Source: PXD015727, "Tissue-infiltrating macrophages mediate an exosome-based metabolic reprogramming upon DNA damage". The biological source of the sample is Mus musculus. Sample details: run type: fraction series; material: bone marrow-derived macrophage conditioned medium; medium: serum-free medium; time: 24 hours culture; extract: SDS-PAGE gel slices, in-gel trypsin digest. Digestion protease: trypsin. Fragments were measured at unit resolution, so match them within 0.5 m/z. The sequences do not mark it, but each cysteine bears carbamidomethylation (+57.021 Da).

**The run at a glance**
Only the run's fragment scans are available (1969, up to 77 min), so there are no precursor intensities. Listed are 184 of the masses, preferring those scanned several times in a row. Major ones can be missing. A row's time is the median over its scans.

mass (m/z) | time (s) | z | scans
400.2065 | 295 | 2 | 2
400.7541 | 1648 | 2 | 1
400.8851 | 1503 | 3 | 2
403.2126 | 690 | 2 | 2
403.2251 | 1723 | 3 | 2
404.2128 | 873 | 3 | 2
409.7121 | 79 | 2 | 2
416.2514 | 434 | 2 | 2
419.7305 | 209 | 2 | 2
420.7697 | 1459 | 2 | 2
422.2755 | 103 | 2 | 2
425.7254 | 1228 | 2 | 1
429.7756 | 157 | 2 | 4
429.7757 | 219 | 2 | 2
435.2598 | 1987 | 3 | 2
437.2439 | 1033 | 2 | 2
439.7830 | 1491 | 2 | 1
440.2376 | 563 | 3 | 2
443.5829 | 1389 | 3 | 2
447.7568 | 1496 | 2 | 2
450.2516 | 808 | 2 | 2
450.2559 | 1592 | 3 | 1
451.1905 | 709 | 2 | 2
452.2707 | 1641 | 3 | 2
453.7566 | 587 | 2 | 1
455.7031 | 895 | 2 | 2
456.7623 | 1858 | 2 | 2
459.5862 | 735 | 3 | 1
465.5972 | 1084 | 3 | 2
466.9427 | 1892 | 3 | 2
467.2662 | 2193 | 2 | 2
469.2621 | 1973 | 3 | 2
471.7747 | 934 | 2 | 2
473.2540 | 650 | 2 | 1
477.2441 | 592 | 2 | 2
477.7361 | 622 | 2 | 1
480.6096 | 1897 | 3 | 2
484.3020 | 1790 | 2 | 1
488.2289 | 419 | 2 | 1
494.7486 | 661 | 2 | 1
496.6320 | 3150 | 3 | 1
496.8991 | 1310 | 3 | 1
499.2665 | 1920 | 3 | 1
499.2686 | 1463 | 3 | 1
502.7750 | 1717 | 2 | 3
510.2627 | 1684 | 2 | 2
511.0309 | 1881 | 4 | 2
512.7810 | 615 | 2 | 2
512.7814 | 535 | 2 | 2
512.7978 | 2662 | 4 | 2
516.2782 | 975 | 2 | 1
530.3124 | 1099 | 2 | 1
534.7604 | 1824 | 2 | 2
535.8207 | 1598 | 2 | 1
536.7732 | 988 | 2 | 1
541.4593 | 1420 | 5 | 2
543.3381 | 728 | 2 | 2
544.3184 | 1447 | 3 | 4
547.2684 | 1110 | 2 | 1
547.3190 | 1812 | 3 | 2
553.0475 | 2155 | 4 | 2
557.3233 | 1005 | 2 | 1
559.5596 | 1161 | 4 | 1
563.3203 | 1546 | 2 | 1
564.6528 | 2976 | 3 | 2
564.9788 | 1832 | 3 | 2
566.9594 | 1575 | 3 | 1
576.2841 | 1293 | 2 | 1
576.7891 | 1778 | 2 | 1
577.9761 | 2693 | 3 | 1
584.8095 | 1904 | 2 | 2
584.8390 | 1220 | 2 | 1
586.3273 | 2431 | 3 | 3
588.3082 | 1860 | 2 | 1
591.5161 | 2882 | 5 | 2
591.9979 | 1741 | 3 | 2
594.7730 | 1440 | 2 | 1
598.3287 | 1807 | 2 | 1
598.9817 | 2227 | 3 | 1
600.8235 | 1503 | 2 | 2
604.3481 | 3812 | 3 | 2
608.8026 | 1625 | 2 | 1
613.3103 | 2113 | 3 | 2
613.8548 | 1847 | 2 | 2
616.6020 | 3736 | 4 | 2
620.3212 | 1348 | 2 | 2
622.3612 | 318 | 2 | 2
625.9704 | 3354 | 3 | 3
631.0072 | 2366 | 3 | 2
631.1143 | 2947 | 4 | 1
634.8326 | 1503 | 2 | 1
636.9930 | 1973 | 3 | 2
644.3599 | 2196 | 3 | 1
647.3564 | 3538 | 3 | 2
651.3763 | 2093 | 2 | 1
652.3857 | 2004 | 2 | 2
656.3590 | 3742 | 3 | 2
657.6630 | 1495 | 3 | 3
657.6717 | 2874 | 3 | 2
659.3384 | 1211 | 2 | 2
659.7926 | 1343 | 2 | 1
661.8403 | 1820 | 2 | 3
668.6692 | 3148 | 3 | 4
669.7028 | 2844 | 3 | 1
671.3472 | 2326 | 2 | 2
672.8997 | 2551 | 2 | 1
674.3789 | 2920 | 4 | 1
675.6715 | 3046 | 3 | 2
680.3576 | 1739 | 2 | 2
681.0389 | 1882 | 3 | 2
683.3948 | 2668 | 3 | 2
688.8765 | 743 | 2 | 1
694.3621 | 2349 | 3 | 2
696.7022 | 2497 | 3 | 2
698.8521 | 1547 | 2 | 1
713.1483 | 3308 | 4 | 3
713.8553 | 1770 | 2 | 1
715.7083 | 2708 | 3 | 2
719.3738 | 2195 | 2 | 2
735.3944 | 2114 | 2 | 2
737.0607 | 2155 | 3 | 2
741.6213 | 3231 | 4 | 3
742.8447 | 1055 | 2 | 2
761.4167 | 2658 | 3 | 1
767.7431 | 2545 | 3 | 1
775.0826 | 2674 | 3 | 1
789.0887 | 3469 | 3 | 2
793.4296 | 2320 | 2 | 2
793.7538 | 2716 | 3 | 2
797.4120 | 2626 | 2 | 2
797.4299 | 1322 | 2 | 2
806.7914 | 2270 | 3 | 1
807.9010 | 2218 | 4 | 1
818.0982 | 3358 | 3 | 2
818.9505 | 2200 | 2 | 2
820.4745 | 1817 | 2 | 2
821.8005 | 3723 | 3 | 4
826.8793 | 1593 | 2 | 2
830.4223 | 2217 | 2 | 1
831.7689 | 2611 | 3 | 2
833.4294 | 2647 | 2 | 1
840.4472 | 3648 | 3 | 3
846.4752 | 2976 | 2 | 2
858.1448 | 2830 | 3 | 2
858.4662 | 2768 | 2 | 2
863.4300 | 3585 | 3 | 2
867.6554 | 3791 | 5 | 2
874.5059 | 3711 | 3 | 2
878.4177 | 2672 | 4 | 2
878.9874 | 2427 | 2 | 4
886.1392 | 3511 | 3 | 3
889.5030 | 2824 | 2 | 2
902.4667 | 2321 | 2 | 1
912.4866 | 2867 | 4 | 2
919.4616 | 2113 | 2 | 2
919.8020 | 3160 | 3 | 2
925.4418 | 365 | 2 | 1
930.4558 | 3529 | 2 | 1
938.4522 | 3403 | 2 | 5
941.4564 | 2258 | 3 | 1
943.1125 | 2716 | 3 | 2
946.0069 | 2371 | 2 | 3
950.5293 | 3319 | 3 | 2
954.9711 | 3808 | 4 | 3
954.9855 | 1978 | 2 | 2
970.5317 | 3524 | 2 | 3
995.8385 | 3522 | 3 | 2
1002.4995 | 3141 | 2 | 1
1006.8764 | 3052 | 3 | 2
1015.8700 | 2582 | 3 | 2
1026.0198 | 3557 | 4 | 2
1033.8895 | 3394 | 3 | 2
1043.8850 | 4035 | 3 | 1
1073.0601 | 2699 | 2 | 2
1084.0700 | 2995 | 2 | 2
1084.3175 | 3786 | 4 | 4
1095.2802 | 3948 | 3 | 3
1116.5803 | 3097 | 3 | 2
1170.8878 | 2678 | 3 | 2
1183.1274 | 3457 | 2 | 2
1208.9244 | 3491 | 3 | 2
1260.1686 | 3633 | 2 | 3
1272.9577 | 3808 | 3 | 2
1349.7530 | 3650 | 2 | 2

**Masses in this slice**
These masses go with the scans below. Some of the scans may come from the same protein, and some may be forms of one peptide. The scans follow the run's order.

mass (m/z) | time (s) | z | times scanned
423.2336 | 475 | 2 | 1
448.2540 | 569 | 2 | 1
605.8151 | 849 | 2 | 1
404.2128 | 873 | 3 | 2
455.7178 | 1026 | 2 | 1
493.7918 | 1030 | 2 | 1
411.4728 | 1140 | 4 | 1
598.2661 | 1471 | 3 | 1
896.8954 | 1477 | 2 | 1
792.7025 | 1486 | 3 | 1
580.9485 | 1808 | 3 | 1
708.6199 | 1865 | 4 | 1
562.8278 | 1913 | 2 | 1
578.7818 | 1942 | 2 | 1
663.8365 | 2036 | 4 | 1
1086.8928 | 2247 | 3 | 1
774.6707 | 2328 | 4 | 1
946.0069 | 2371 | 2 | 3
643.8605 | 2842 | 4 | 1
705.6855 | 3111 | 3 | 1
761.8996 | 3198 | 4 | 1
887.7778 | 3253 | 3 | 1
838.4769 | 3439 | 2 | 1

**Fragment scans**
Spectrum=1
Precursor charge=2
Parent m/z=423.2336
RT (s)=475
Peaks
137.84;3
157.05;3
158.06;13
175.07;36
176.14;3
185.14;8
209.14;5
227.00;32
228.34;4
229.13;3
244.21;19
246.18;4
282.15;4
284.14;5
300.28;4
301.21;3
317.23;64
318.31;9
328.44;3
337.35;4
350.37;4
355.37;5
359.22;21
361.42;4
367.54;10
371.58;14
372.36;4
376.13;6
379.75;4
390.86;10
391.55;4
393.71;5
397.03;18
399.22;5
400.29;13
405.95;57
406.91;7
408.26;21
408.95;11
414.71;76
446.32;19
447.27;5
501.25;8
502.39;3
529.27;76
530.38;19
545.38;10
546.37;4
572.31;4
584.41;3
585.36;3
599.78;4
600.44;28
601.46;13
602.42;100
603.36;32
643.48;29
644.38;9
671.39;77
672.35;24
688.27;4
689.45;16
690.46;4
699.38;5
Interpretation: SRGVEAAR, probability 90%
Fragment annotation:
175.07,y1
246.18,y2
317.23,y3
446.32,y4
545.38,y5
602.42,y6
379.75,y7^2
244.21,b2
400.29,b4
529.27,b5
600.44,b6
671.39,b7
158.06,y1-NH3
300.28,y3-NH3
584.41,y6-H2O
284.14,b3-NH3
414.71,parent-H2O^2
447.27,y4 M+1
530.38,b5 M+1
546.37,y5 M+1
601.46,b6 M+1
603.36,y6 M+1
672.35,b7 M+1

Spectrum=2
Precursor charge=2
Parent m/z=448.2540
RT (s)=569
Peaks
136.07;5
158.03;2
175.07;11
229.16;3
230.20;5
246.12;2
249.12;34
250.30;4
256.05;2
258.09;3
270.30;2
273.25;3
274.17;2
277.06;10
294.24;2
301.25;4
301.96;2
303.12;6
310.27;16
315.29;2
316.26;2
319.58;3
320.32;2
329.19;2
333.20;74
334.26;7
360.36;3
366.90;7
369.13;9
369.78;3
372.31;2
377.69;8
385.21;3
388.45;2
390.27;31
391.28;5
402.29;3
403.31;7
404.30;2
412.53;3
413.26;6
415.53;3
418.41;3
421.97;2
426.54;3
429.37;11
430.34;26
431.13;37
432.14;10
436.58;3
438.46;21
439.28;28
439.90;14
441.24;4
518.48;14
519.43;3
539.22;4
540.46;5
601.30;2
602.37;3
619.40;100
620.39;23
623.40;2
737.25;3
Interpretation: YITKSGAR, probability 99%
From: Glucose-6-phosphate isomerase (Gpi, P06745)
Fragment annotation:
175.07,y1
246.12,y2
303.12,y3
390.27,y4
518.48,y5
619.40,y6
310.27,y6^2
277.06,b2
229.16,y2-NH3
601.30,y6-H2O
602.37,y6-NH3
249.12,a2
439.28,parent-H2O^2
391.28,y4 M+1
519.43,y5 M+1
620.39,y6 M+1

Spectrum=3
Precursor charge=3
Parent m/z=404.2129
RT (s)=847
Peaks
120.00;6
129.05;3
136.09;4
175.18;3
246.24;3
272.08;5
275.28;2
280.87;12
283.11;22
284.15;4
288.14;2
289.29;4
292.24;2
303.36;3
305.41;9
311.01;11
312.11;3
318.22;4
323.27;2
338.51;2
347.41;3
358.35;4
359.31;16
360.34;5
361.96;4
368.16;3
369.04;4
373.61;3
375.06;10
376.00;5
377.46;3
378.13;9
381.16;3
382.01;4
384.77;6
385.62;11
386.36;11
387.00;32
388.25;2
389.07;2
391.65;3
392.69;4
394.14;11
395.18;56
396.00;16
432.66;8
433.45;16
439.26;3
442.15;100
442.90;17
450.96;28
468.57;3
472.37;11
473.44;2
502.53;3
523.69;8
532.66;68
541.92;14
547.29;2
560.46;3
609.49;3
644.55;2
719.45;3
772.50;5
Interpretation: FYQPDKERK, probability 99%
From: Platelet-activating factor acetylhydrolase (Pla2g7, Q60963)
Fragment annotation:
303.36,y2
560.46,y4
280.87,y4^2
772.50,y6
387.00,y6^2
450.96,y7^2
311.01,b2
439.26,b3
283.11,a2
532.66,b8^2 or y8^2
136.09,imm Y

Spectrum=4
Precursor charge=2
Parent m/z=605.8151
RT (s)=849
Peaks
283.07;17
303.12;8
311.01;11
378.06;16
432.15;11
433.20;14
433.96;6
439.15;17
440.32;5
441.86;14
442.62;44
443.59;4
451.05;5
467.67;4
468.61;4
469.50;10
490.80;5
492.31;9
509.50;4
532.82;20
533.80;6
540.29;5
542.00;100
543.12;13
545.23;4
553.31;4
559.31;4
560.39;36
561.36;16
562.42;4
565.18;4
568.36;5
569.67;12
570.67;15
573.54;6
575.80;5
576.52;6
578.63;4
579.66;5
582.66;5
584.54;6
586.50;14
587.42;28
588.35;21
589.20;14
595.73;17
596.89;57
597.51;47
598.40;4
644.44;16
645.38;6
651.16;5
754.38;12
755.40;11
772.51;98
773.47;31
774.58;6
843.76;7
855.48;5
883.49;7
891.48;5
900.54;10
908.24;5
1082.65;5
Same neutral mass as scan 3, at another charge and at about the same time. Recurring here: that scan's b2, b3, y2, y4 and y6.
Interpretation: FYQPDKERK, probability 99%
From: Platelet-activating factor acetylhydrolase (Pla2g7, Q60963)
Fragment annotation:
303.12,y2
432.15,y3
560.39,y4
772.51,y6
900.54,y7
311.01,b2
439.15,b3
651.16,b5
908.24,b7
754.38,y6-H2O
883.49,y7-NH3
441.86,y7-H2O^2
891.48,b7-NH3
283.07,a2
596.89,parent-H2O^2
440.32,b3 M+1
561.36,y4 M+1
773.47,y6 M+1

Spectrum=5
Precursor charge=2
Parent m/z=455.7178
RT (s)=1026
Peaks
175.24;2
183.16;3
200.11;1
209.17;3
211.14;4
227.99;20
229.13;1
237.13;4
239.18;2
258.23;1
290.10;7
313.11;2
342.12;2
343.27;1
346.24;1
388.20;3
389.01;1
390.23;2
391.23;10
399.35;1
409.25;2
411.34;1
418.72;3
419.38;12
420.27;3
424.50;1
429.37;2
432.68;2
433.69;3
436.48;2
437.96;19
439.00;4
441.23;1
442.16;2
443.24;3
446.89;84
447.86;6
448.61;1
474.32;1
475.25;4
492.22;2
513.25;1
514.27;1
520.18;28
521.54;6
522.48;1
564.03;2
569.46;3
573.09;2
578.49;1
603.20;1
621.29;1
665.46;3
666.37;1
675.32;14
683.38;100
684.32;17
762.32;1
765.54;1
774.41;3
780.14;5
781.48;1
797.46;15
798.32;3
Interpretation: INYTEDR, probability 99%
From: Glucose-6-phosphate isomerase (Gpi, P06745) (or a close relative)
Fragment annotation:
290.10,y2
419.38,y3
520.18,y4
683.38,y5
797.46,y6
227.99,b2
391.23,b3
665.46,y5-H2O
211.14,b2-NH3
475.25,b4-NH3
446.89,parent-H2O^2
420.27,y3 M+1
666.37,y5-H2O M+1
684.32,y5 M+1
798.32,y6 M+1

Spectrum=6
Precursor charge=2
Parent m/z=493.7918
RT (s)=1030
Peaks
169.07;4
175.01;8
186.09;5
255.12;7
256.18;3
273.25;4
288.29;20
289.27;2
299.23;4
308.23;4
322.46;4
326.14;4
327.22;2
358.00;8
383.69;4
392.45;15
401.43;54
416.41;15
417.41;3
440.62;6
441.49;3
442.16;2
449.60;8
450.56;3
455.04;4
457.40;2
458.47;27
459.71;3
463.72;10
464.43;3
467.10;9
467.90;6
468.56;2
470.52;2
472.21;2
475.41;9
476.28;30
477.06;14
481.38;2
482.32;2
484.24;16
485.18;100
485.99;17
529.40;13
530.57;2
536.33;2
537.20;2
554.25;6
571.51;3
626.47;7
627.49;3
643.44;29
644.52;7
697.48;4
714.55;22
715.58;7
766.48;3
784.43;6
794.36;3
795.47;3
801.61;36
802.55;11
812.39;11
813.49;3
Interpretation: ANSANLKLR, probability 99%
From: Glucose-6-phosphate isomerase (Gpi, P06745)
Fragment annotation:
175.01,y1
288.29,y2
416.41,y3
529.40,y4
643.44,y5
714.55,y6
801.61,y7
401.43,y7^2
186.09,b2
273.25,b3
571.51,b6
812.39,b8
626.47,y5-NH3
697.48,y6-NH3
392.45,y7-H2O^2
169.07,b2-NH3
255.12,b3-H2O
326.14,b4-H2O
554.25,b6-NH3
458.47,y8^2 or b5
485.18,parent-H2O^2
417.41,y3 M+1
530.57,y4 M+1
627.49,y5-NH3 M+1
644.52,y5 M+1
715.58,y6 M+1
802.55,y7 M+1
813.49,b8 M+1

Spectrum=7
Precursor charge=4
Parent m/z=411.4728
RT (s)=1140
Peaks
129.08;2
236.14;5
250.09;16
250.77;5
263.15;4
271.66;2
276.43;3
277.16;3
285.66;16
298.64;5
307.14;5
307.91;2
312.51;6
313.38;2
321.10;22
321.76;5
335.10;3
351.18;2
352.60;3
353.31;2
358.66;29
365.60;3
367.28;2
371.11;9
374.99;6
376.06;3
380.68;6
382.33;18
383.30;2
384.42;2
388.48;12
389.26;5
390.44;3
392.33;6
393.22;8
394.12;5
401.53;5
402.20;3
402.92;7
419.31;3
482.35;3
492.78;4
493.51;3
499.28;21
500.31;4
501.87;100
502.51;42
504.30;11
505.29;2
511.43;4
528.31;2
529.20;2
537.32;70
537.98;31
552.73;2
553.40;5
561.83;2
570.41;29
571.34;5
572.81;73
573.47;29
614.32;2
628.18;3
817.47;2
Interpretation: KELQAAGKSPEDLEK, probability 99%
From: Glucose-6-phosphate isomerase (Gpi, P06745)
Fragment annotation:
504.30,y4
817.47,y7
501.87,y9^2
537.32,y10^2
358.66,y10^3
572.81,y11^2
382.33,y11^3
499.28,b4
250.09,b4^2
285.66,b5^2
321.10,b6^2
129.08,y1-H2O
371.11,b3 or y3-H2O
570.41,b5 or b11^2
500.31,b4 M+1
505.29,y4 M+1

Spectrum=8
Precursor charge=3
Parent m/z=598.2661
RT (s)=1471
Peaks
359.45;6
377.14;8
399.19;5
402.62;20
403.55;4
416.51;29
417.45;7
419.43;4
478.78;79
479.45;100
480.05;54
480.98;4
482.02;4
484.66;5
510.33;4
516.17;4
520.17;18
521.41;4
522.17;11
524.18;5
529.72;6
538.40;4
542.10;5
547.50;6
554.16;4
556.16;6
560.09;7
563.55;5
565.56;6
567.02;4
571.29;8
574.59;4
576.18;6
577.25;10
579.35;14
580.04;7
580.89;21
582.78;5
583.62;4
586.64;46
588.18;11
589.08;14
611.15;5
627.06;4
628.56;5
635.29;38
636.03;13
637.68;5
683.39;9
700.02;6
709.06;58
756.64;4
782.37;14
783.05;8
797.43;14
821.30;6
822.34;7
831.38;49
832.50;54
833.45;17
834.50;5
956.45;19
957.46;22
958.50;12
Interpretation: DNM[+15.9949]FSGSKINYTEDR, probability 99%
From: Glucose-6-phosphate isomerase (Gpi, P06745) (or a close relative)
Fragment annotation:
683.39,y5
797.43,y6
563.55,y9^2
635.29,y11^2
709.06,y12^2
782.37,y13^2
522.17,y13^3
377.14,b3
524.18,b4
611.15,b5
520.17,y4 or y8^2

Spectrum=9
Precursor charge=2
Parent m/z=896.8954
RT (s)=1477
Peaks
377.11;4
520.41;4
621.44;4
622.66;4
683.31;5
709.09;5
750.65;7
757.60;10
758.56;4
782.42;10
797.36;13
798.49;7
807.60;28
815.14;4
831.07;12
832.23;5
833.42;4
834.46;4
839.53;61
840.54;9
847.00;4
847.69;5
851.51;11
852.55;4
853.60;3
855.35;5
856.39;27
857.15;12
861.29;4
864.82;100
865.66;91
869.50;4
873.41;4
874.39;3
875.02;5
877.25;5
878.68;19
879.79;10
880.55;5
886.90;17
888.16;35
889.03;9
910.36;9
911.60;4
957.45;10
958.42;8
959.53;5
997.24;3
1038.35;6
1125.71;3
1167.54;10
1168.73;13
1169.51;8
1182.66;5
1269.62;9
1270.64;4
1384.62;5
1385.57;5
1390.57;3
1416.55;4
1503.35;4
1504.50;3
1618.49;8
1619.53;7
The same neutral mass as scan 8, at another charge and at about the same time. The peaks in common include that scan's b3, y5, y6, y12^2 and y13^2.
Interpretation: DNM[+15.9949]FSGSKINYTEDR, probability 99%
From: Glucose-6-phosphate isomerase (Gpi, P06745) (or a close relative)
Fragment annotation:
683.31,y5
797.36,y6
910.36,y7
1038.35,y8
1125.71,y9
1182.66,y10
1269.62,y11
1416.55,y12
709.09,y12^2
782.42,y13^2
839.53,y14^2
377.11,b3
1618.49,b14
855.35,a8
888.16,parent-H2O^2
798.49,y6 M+1
1270.64,y11 M+1
1619.53,b14 M+1

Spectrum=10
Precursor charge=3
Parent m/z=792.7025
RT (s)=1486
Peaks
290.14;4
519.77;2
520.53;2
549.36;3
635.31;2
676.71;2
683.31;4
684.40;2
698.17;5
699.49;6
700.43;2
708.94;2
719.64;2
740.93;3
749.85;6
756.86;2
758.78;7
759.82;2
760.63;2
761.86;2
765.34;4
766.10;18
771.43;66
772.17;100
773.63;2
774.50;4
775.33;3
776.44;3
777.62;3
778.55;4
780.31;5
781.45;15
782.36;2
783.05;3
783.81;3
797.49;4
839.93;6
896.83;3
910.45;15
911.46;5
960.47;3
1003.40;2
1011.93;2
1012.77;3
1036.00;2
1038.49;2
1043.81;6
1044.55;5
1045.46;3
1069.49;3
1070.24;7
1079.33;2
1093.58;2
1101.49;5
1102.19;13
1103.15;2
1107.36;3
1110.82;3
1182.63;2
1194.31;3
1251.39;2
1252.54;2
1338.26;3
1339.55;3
Against scan 8, this peptide measures about 583.31 Da heavier. Recurring here: that scan's y5, y6 and y11^2. Shifted by that mass: that scan's b3 to 960.47 (b9 here).
Interpretation: GVEAARDNM[+15.9949]FSGSKINYTEDR, probability 99%
From: Glucose-6-phosphate isomerase (Gpi, P06745) (or a close relative)
Fragment annotation:
290.14,y2
683.31,y5
797.49,y6
910.45,y7
1038.49,y8
1182.63,y10
635.31,y11^2
896.83,y15^2
699.49,b7
960.47,b9
780.31,y6-NH3
781.45,b15-H2O^2
684.40,y5 M+1
700.43,b7 M+1
911.46,y7 M+1

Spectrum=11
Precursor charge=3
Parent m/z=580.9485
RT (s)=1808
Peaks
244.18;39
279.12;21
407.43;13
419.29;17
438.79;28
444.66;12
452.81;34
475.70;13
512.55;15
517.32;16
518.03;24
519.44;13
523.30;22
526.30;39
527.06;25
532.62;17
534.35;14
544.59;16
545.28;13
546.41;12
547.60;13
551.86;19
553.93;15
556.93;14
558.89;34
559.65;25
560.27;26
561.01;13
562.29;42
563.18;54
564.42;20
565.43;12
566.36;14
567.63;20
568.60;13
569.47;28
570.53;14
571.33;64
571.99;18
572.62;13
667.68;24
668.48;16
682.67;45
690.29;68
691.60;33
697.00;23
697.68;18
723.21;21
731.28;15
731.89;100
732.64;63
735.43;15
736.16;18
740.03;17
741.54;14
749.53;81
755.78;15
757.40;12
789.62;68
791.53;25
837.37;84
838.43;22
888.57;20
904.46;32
Interpretation: YDVRQELM[+15.9949]DPAYPK, probability 99%
From: Macrophage metalloelastase (Mmp12, P34960)
Fragment annotation:
244.18,y2
690.29,y6
837.37,y7
419.29,y7^2
475.70,y8^2
682.67,y11^2
731.89,y12^2
789.62,y13^2
279.12,b2
534.35,b4
904.46,b7
452.81,b7^2
526.30,b8^2
749.53,b12^2
517.32,b8-H2O^2 or b4-NH3
838.43,y7 M+1

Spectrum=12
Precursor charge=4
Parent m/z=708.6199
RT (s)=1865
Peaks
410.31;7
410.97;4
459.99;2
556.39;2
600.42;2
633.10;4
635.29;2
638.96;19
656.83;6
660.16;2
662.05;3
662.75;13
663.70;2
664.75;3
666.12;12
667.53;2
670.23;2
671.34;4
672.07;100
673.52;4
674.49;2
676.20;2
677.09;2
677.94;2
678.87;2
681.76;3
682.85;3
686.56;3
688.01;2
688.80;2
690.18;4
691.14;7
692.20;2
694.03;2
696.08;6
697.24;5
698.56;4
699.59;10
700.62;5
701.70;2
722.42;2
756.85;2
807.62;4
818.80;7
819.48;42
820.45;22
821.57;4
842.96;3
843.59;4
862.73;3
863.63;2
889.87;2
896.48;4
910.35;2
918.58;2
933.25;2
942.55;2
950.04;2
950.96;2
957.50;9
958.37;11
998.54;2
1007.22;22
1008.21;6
Interpretation: LSKDPNIVIAKM[+15.9949]DATANDVPSPYEVK, probability 90%
From: Protein disulfide-isomerase A3 (Pdia3, P27773)
Fragment annotation:
635.29,y5
819.48,y7
918.58,y8
957.50,b18^2
638.96,b18^3
1007.22,b19^2
672.07,b19^3
820.45,y7 M+1

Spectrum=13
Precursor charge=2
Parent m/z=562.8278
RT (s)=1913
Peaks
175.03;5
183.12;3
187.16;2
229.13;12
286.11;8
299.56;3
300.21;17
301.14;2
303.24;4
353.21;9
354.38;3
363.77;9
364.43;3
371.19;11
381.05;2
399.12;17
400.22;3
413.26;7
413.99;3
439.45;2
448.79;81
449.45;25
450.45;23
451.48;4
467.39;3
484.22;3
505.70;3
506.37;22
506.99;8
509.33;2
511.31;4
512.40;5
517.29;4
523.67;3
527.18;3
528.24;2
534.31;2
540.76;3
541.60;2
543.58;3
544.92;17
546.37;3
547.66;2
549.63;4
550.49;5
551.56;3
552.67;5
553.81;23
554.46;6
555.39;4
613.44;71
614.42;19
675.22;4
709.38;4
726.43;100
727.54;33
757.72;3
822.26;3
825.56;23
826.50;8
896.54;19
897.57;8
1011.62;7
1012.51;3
Interpretation: IDAVLYFKR, probability 99%
From: Macrophage metalloelastase (Mmp12, P34960)
Fragment annotation:
175.03,y1
303.24,y2
613.44,y4
726.43,y5
363.77,y5^2
825.56,y6
413.26,y6^2
896.54,y7
448.79,y7^2
1011.62,y8
506.37,y8^2
229.13,b2
300.21,b3
512.40,b5
709.38,y5-NH3
553.81,parent-H2O^2
614.42,y4 M+1
727.54,y5 M+1
826.50,y6 M+1
897.57,y7 M+1
1012.51,y8 M+1

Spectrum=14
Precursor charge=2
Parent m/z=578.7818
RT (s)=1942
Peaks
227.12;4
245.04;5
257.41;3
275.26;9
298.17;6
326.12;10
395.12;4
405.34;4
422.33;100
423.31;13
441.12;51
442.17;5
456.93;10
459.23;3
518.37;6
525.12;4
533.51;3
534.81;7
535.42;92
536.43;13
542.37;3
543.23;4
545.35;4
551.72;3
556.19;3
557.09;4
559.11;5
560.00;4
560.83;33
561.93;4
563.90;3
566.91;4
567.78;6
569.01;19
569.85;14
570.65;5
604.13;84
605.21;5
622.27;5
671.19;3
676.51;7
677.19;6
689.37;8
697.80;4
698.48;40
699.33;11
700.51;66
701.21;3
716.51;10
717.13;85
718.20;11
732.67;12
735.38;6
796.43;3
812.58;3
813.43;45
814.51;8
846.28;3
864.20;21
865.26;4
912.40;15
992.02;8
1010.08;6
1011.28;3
Interpretation: EDVDYIFQK, probability 99%
From: Macrophage metalloelastase (Mmp12, P34960)
Fragment annotation:
275.26,y2
422.33,y3
535.42,y4
698.48,y5
813.43,y6
456.93,y7^2
459.23,b4
622.27,b5
735.38,b6
405.34,y3-NH3
518.37,y4-NH3
796.43,y6-NH3
227.12,b2-H2O
326.12,b3-H2O
423.31,y3 M+1
536.43,y4 M+1
699.33,y5 M+1
814.51,y6 M+1

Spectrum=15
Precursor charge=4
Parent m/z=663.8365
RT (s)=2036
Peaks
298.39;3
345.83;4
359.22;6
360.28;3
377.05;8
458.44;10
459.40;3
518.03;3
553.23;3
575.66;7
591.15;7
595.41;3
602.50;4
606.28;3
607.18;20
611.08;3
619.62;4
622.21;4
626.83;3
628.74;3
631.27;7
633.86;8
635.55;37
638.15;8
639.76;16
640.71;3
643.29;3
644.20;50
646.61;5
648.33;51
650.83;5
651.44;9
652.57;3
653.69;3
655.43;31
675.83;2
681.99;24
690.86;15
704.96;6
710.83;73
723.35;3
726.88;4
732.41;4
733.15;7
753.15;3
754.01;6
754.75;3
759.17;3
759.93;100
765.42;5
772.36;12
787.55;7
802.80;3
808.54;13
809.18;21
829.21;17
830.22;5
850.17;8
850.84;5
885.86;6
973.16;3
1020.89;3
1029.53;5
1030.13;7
Against scan 8, this peptide measures about 859.54 Da heavier. The peaks in common include scan 8's b3 and b5. Moved by the same mass, divided by the ion's charge: scan 8's y13^3 to 808.54 (y21^3 here).
Interpretation: DNM[+15.9949]FSGSKINYTEDRAVLHVALR, probability 99%
From: Glucose-6-phosphate isomerase (Gpi, P06745) (or a close relative)
Fragment annotation:
458.44,y4
595.41,y5
639.76,y11^2
690.86,y12^2
772.36,y13^2
829.21,y14^2
710.83,y19^3
808.54,y21^3
377.05,b3
611.08,b5
1029.53,b18^2
459.40,y4 M+1

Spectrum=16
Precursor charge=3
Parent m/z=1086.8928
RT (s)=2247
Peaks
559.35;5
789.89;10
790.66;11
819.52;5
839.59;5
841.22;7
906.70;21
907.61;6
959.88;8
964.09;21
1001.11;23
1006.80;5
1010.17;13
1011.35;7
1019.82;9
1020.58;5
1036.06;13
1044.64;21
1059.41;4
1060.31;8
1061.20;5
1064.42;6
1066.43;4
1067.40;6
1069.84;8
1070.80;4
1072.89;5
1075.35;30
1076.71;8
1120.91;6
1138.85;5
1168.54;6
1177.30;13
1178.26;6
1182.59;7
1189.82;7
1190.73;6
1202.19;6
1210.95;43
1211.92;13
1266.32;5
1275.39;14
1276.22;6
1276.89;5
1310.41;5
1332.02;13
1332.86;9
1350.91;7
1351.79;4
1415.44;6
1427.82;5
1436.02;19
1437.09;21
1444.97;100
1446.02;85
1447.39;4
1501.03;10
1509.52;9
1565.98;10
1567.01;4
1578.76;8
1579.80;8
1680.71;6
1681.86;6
Interpretation: KIEPELEGSSAVTSHDSSTNGLISFIKQQR, probability 99%
From: Glucose-6-phosphate isomerase (Gpi, P06745)
Fragment annotation:
559.35,y4
819.52,y6
906.70,y7
1019.82,y8
1189.82,y10
1578.76,y14
959.88,y17^2
1010.17,y18^2
1138.85,y21^2
1182.59,y22^2
1210.95,y23^2
1275.39,y24^2
1332.02,y25^2
1444.97,y27^2
1509.52,y28^2
1044.64,y29^3
839.59,b7
841.22,b16^2
1064.42,b21^2
1120.91,b22^2
1177.30,b23^2
1350.91,b26^2
1436.02,y27-H2O^2
1565.98,b15 or y29^2
907.61,y7 M+1
1190.73,y10 M+1
1579.80,y14 M+1

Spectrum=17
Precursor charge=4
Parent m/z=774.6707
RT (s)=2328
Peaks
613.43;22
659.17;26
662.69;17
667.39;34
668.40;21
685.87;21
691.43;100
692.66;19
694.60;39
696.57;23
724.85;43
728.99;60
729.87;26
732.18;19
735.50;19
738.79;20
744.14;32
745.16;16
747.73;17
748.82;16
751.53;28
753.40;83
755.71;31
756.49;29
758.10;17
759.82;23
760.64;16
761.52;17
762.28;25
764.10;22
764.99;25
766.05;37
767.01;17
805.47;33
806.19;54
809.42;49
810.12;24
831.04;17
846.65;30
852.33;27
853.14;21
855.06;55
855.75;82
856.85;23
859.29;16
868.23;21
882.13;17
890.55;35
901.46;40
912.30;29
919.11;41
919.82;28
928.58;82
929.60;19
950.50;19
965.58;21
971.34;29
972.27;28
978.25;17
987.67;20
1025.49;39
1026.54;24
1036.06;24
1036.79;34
Interpretation: SPEDLEKLLPHKVFEGNRPTNSIVFTK, probability 99%
From: Glucose-6-phosphate isomerase (Gpi, P06745)
Fragment annotation:
732.18,y13^2
805.47,y14^2
855.06,y15^2
919.11,y16^2
987.67,y17^2
1036.06,y18^2
728.99,y19^3
912.30,b8
1025.49,b9
744.14,b13^2
882.13,b15^2
694.60,y6 or b12^2
1026.54,b9 M+1

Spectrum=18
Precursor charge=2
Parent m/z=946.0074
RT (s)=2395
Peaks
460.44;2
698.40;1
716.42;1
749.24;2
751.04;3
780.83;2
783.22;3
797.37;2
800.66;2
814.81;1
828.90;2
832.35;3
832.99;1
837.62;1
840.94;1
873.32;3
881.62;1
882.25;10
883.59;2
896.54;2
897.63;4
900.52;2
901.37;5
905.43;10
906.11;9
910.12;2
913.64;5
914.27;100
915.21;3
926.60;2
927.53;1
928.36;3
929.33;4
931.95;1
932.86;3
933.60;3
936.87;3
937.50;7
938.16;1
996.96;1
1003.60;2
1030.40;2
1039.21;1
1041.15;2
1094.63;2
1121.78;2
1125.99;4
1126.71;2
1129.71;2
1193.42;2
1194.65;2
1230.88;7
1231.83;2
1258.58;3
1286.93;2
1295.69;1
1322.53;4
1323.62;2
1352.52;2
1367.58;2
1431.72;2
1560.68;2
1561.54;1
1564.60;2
Interpretation: NLVNKEVM[+15.9949]QM[+15.9949]LVELAK, probability 90%
From: Glucose-6-phosphate isomerase (Gpi, P06745)
Fragment annotation:
460.44,y4
1322.53,y11
783.22,y13^2
832.35,y14^2
929.33,y8-H2O
936.87,parent-H2O^2
1323.62,y11 M+1

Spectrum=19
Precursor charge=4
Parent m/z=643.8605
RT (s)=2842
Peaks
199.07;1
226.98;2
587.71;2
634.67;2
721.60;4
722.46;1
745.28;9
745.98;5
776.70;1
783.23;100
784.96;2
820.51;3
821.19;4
Interpretation: ILLANFLAQTEALM[+15.9949]KGKLPEEAR, probability 90%
From: Glucose-6-phosphate isomerase (Gpi, P06745)
Fragment annotation:
721.60,y19^3
745.28,y20^3
783.23,y21^3
820.51,y22^3
226.98,b2

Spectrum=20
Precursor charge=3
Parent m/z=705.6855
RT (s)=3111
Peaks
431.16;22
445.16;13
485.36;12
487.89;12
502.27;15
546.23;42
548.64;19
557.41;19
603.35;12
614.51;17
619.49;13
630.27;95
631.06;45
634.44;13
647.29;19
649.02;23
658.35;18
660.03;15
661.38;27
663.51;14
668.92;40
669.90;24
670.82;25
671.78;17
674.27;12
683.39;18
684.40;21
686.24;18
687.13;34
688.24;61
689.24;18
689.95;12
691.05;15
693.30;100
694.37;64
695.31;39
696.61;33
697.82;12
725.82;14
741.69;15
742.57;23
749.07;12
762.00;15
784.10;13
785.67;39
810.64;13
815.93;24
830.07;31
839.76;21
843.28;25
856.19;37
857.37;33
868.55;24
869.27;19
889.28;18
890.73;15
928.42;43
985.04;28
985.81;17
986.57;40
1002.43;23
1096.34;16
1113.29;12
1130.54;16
Interpretation: DGKALEQFLQEYFDGNLK, probability 99%
From: Protein disulfide-isomerase A3 (Pdia3, P27773)
Fragment annotation:
431.16,y4
546.23,y5
693.30,y6
856.19,y7
687.13,y11^2
815.93,y13^2
889.28,b8
445.16,b8^2
1002.43,b9
1130.54,b10
630.27,b11^2
785.67,b13^2
843.28,b14^2
928.42,b16^2
985.04,b17^2

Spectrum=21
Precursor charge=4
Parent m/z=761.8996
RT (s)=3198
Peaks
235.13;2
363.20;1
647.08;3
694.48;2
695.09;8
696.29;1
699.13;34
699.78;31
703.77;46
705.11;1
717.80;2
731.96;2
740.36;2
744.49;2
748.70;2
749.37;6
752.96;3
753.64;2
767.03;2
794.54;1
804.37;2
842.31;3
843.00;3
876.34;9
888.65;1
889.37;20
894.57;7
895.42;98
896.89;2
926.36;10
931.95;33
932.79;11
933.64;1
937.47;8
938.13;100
Interpretation: SFQGTNLFLVAVHELGHSLGLQHSNNPK, probability 90%
From: Macrophage metalloelastase (Mmp12, P34960)
Fragment annotation:
937.47,y8
695.09,y13^2
804.37,y22^3
842.31,y23^3
895.42,b8
926.36,b17^2
703.77,b20^3

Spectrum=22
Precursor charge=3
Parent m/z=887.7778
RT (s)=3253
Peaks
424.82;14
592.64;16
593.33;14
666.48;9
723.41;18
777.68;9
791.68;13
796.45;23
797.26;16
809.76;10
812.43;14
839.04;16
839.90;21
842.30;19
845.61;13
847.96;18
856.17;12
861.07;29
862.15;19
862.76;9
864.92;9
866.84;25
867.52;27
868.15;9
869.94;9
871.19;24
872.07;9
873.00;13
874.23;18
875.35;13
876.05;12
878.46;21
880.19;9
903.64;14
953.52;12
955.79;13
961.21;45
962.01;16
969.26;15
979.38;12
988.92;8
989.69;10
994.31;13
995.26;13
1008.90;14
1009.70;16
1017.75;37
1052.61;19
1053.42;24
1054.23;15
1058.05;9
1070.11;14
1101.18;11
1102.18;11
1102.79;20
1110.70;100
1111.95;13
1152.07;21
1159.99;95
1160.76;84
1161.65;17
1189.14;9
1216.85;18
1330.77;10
Interpretation: GATIVDALDTLFIM[+15.9949]GM[+15.9949]KTEFQEAK, probability 90%
From: Mannosyl-oligosaccharide 1,2-alpha-mannosidase IA (Man1a1, P45700)
Fragment annotation:
796.45,y13^2
903.64,y15^2
961.21,y16^2
1017.75,y17^2
1110.70,y19^2
1159.99,y20^2
1216.85,y21^2
1330.77,b13

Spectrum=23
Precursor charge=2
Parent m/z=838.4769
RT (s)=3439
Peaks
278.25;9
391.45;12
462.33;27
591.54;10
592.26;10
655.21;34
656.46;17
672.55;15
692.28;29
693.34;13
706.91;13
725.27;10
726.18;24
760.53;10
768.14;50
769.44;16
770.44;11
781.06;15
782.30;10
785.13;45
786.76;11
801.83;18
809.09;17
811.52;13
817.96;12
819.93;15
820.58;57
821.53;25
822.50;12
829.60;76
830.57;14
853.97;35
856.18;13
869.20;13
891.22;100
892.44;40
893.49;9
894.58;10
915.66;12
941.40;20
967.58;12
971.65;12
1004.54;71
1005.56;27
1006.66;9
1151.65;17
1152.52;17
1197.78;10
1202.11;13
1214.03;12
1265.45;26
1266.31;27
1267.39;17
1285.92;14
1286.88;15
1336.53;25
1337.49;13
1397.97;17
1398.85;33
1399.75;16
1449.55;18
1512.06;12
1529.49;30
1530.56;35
Interpretation: ILLANFLAQTEALMK, probability 99%
From: Glucose-6-phosphate isomerase (Gpi, P06745)
Fragment annotation:
278.25,y2
462.33,y4
692.28,y6
820.58,y7
891.22,y8
1004.54,y9
1151.65,y10
1265.45,y11
1336.53,y12
1449.55,y13
725.27,y13^2
785.13,b7
1398.85,b13
655.21,b6-NH3
967.58,b9-NH3
829.60,parent-H2O^2
693.34,y6 M+1
821.53,y7 M+1
1005.56,y9 M+1
1337.49,y12 M+1
1399.75,b13 M+1

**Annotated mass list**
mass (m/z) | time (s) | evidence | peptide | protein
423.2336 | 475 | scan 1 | SRGVEAAR | -
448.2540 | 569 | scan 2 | YITKSGAR | Gpi
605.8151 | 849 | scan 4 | FYQPDKERK | Pla2g7
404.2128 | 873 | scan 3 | FYQPDKERK | Pla2g7
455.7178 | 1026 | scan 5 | INYTEDR | Gpi (or a close relative)
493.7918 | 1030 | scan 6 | ANSANLKLR | Gpi
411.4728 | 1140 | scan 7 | KELQAAGKSPEDLEK | Gpi
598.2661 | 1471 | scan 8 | DNM[+15.9949]FSGSKINYTEDR | Gpi (or a close relative)
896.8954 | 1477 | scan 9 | DNM[+15.9949]FSGSKINYTEDR | Gpi (or a close relative)
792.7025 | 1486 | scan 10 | GVEAARDNM[+15.9949]FSGSKINYTEDR | Gpi (or a close relative)
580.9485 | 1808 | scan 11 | YDVRQELM[+15.9949]DPAYPK | Mmp12
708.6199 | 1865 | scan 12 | LSKDPNIVIAKM[+15.9949]DATANDVPSPYEVK | Pdia3
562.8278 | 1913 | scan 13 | IDAVLYFKR | Mmp12
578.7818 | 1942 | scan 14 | EDVDYIFQK | Mmp12
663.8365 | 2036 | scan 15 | DNM[+15.9949]FSGSKINYTEDRAVLHVALR | Gpi (or a close relative)
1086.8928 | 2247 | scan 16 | KIEPELEGSSAVTSHDSSTNGLISFIKQQR | Gpi
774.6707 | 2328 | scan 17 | SPEDLEKLLPHKVFEGNRPTNSIVFTK | Gpi
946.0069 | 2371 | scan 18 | NLVNKEVM[+15.9949]QM[+15.9949]LVELAK | Gpi
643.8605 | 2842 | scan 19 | ILLANFLAQTEALM[+15.9949]KGKLPEEAR | Gpi
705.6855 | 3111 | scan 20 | DGKALEQFLQEYFDGNLK | Pdia3
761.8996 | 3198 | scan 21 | SFQGTNLFLVAVHELGHSLGLQHSNNPK | Mmp12
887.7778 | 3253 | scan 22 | GATIVDALDTLFIM[+15.9949]GM[+15.9949]KTEFQEAK | Man1a1
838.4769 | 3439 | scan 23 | ILLANFLAQTEALMK | Gpi

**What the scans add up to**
- Scans 2, 5, 6, 7, 8, 9, 10, 15, 16, 17, 18, 19 and 23: 12 peptides of Glucose-6-phosphate isomerase (Gpi, P06745). These scans cover residues 19-27, 58-73, 76-104, 363-370, 424-481 and 524-553 of its 558 residues. 4 of the peptides could also come from a close relative.
- Scans 11, 13, 14 and 21: 4 peptides of Macrophage metalloelastase (Mmp12, P34960). These scans cover residues 132-140, 210-237, 407-420 and 433-441 of its 473 residues.
- Scans 12 and 20: 2 peptides of Protein disulfide-isomerase A3 (Pdia3, P27773). These scans cover residues 345-362 and 423-448 of its 505 residues.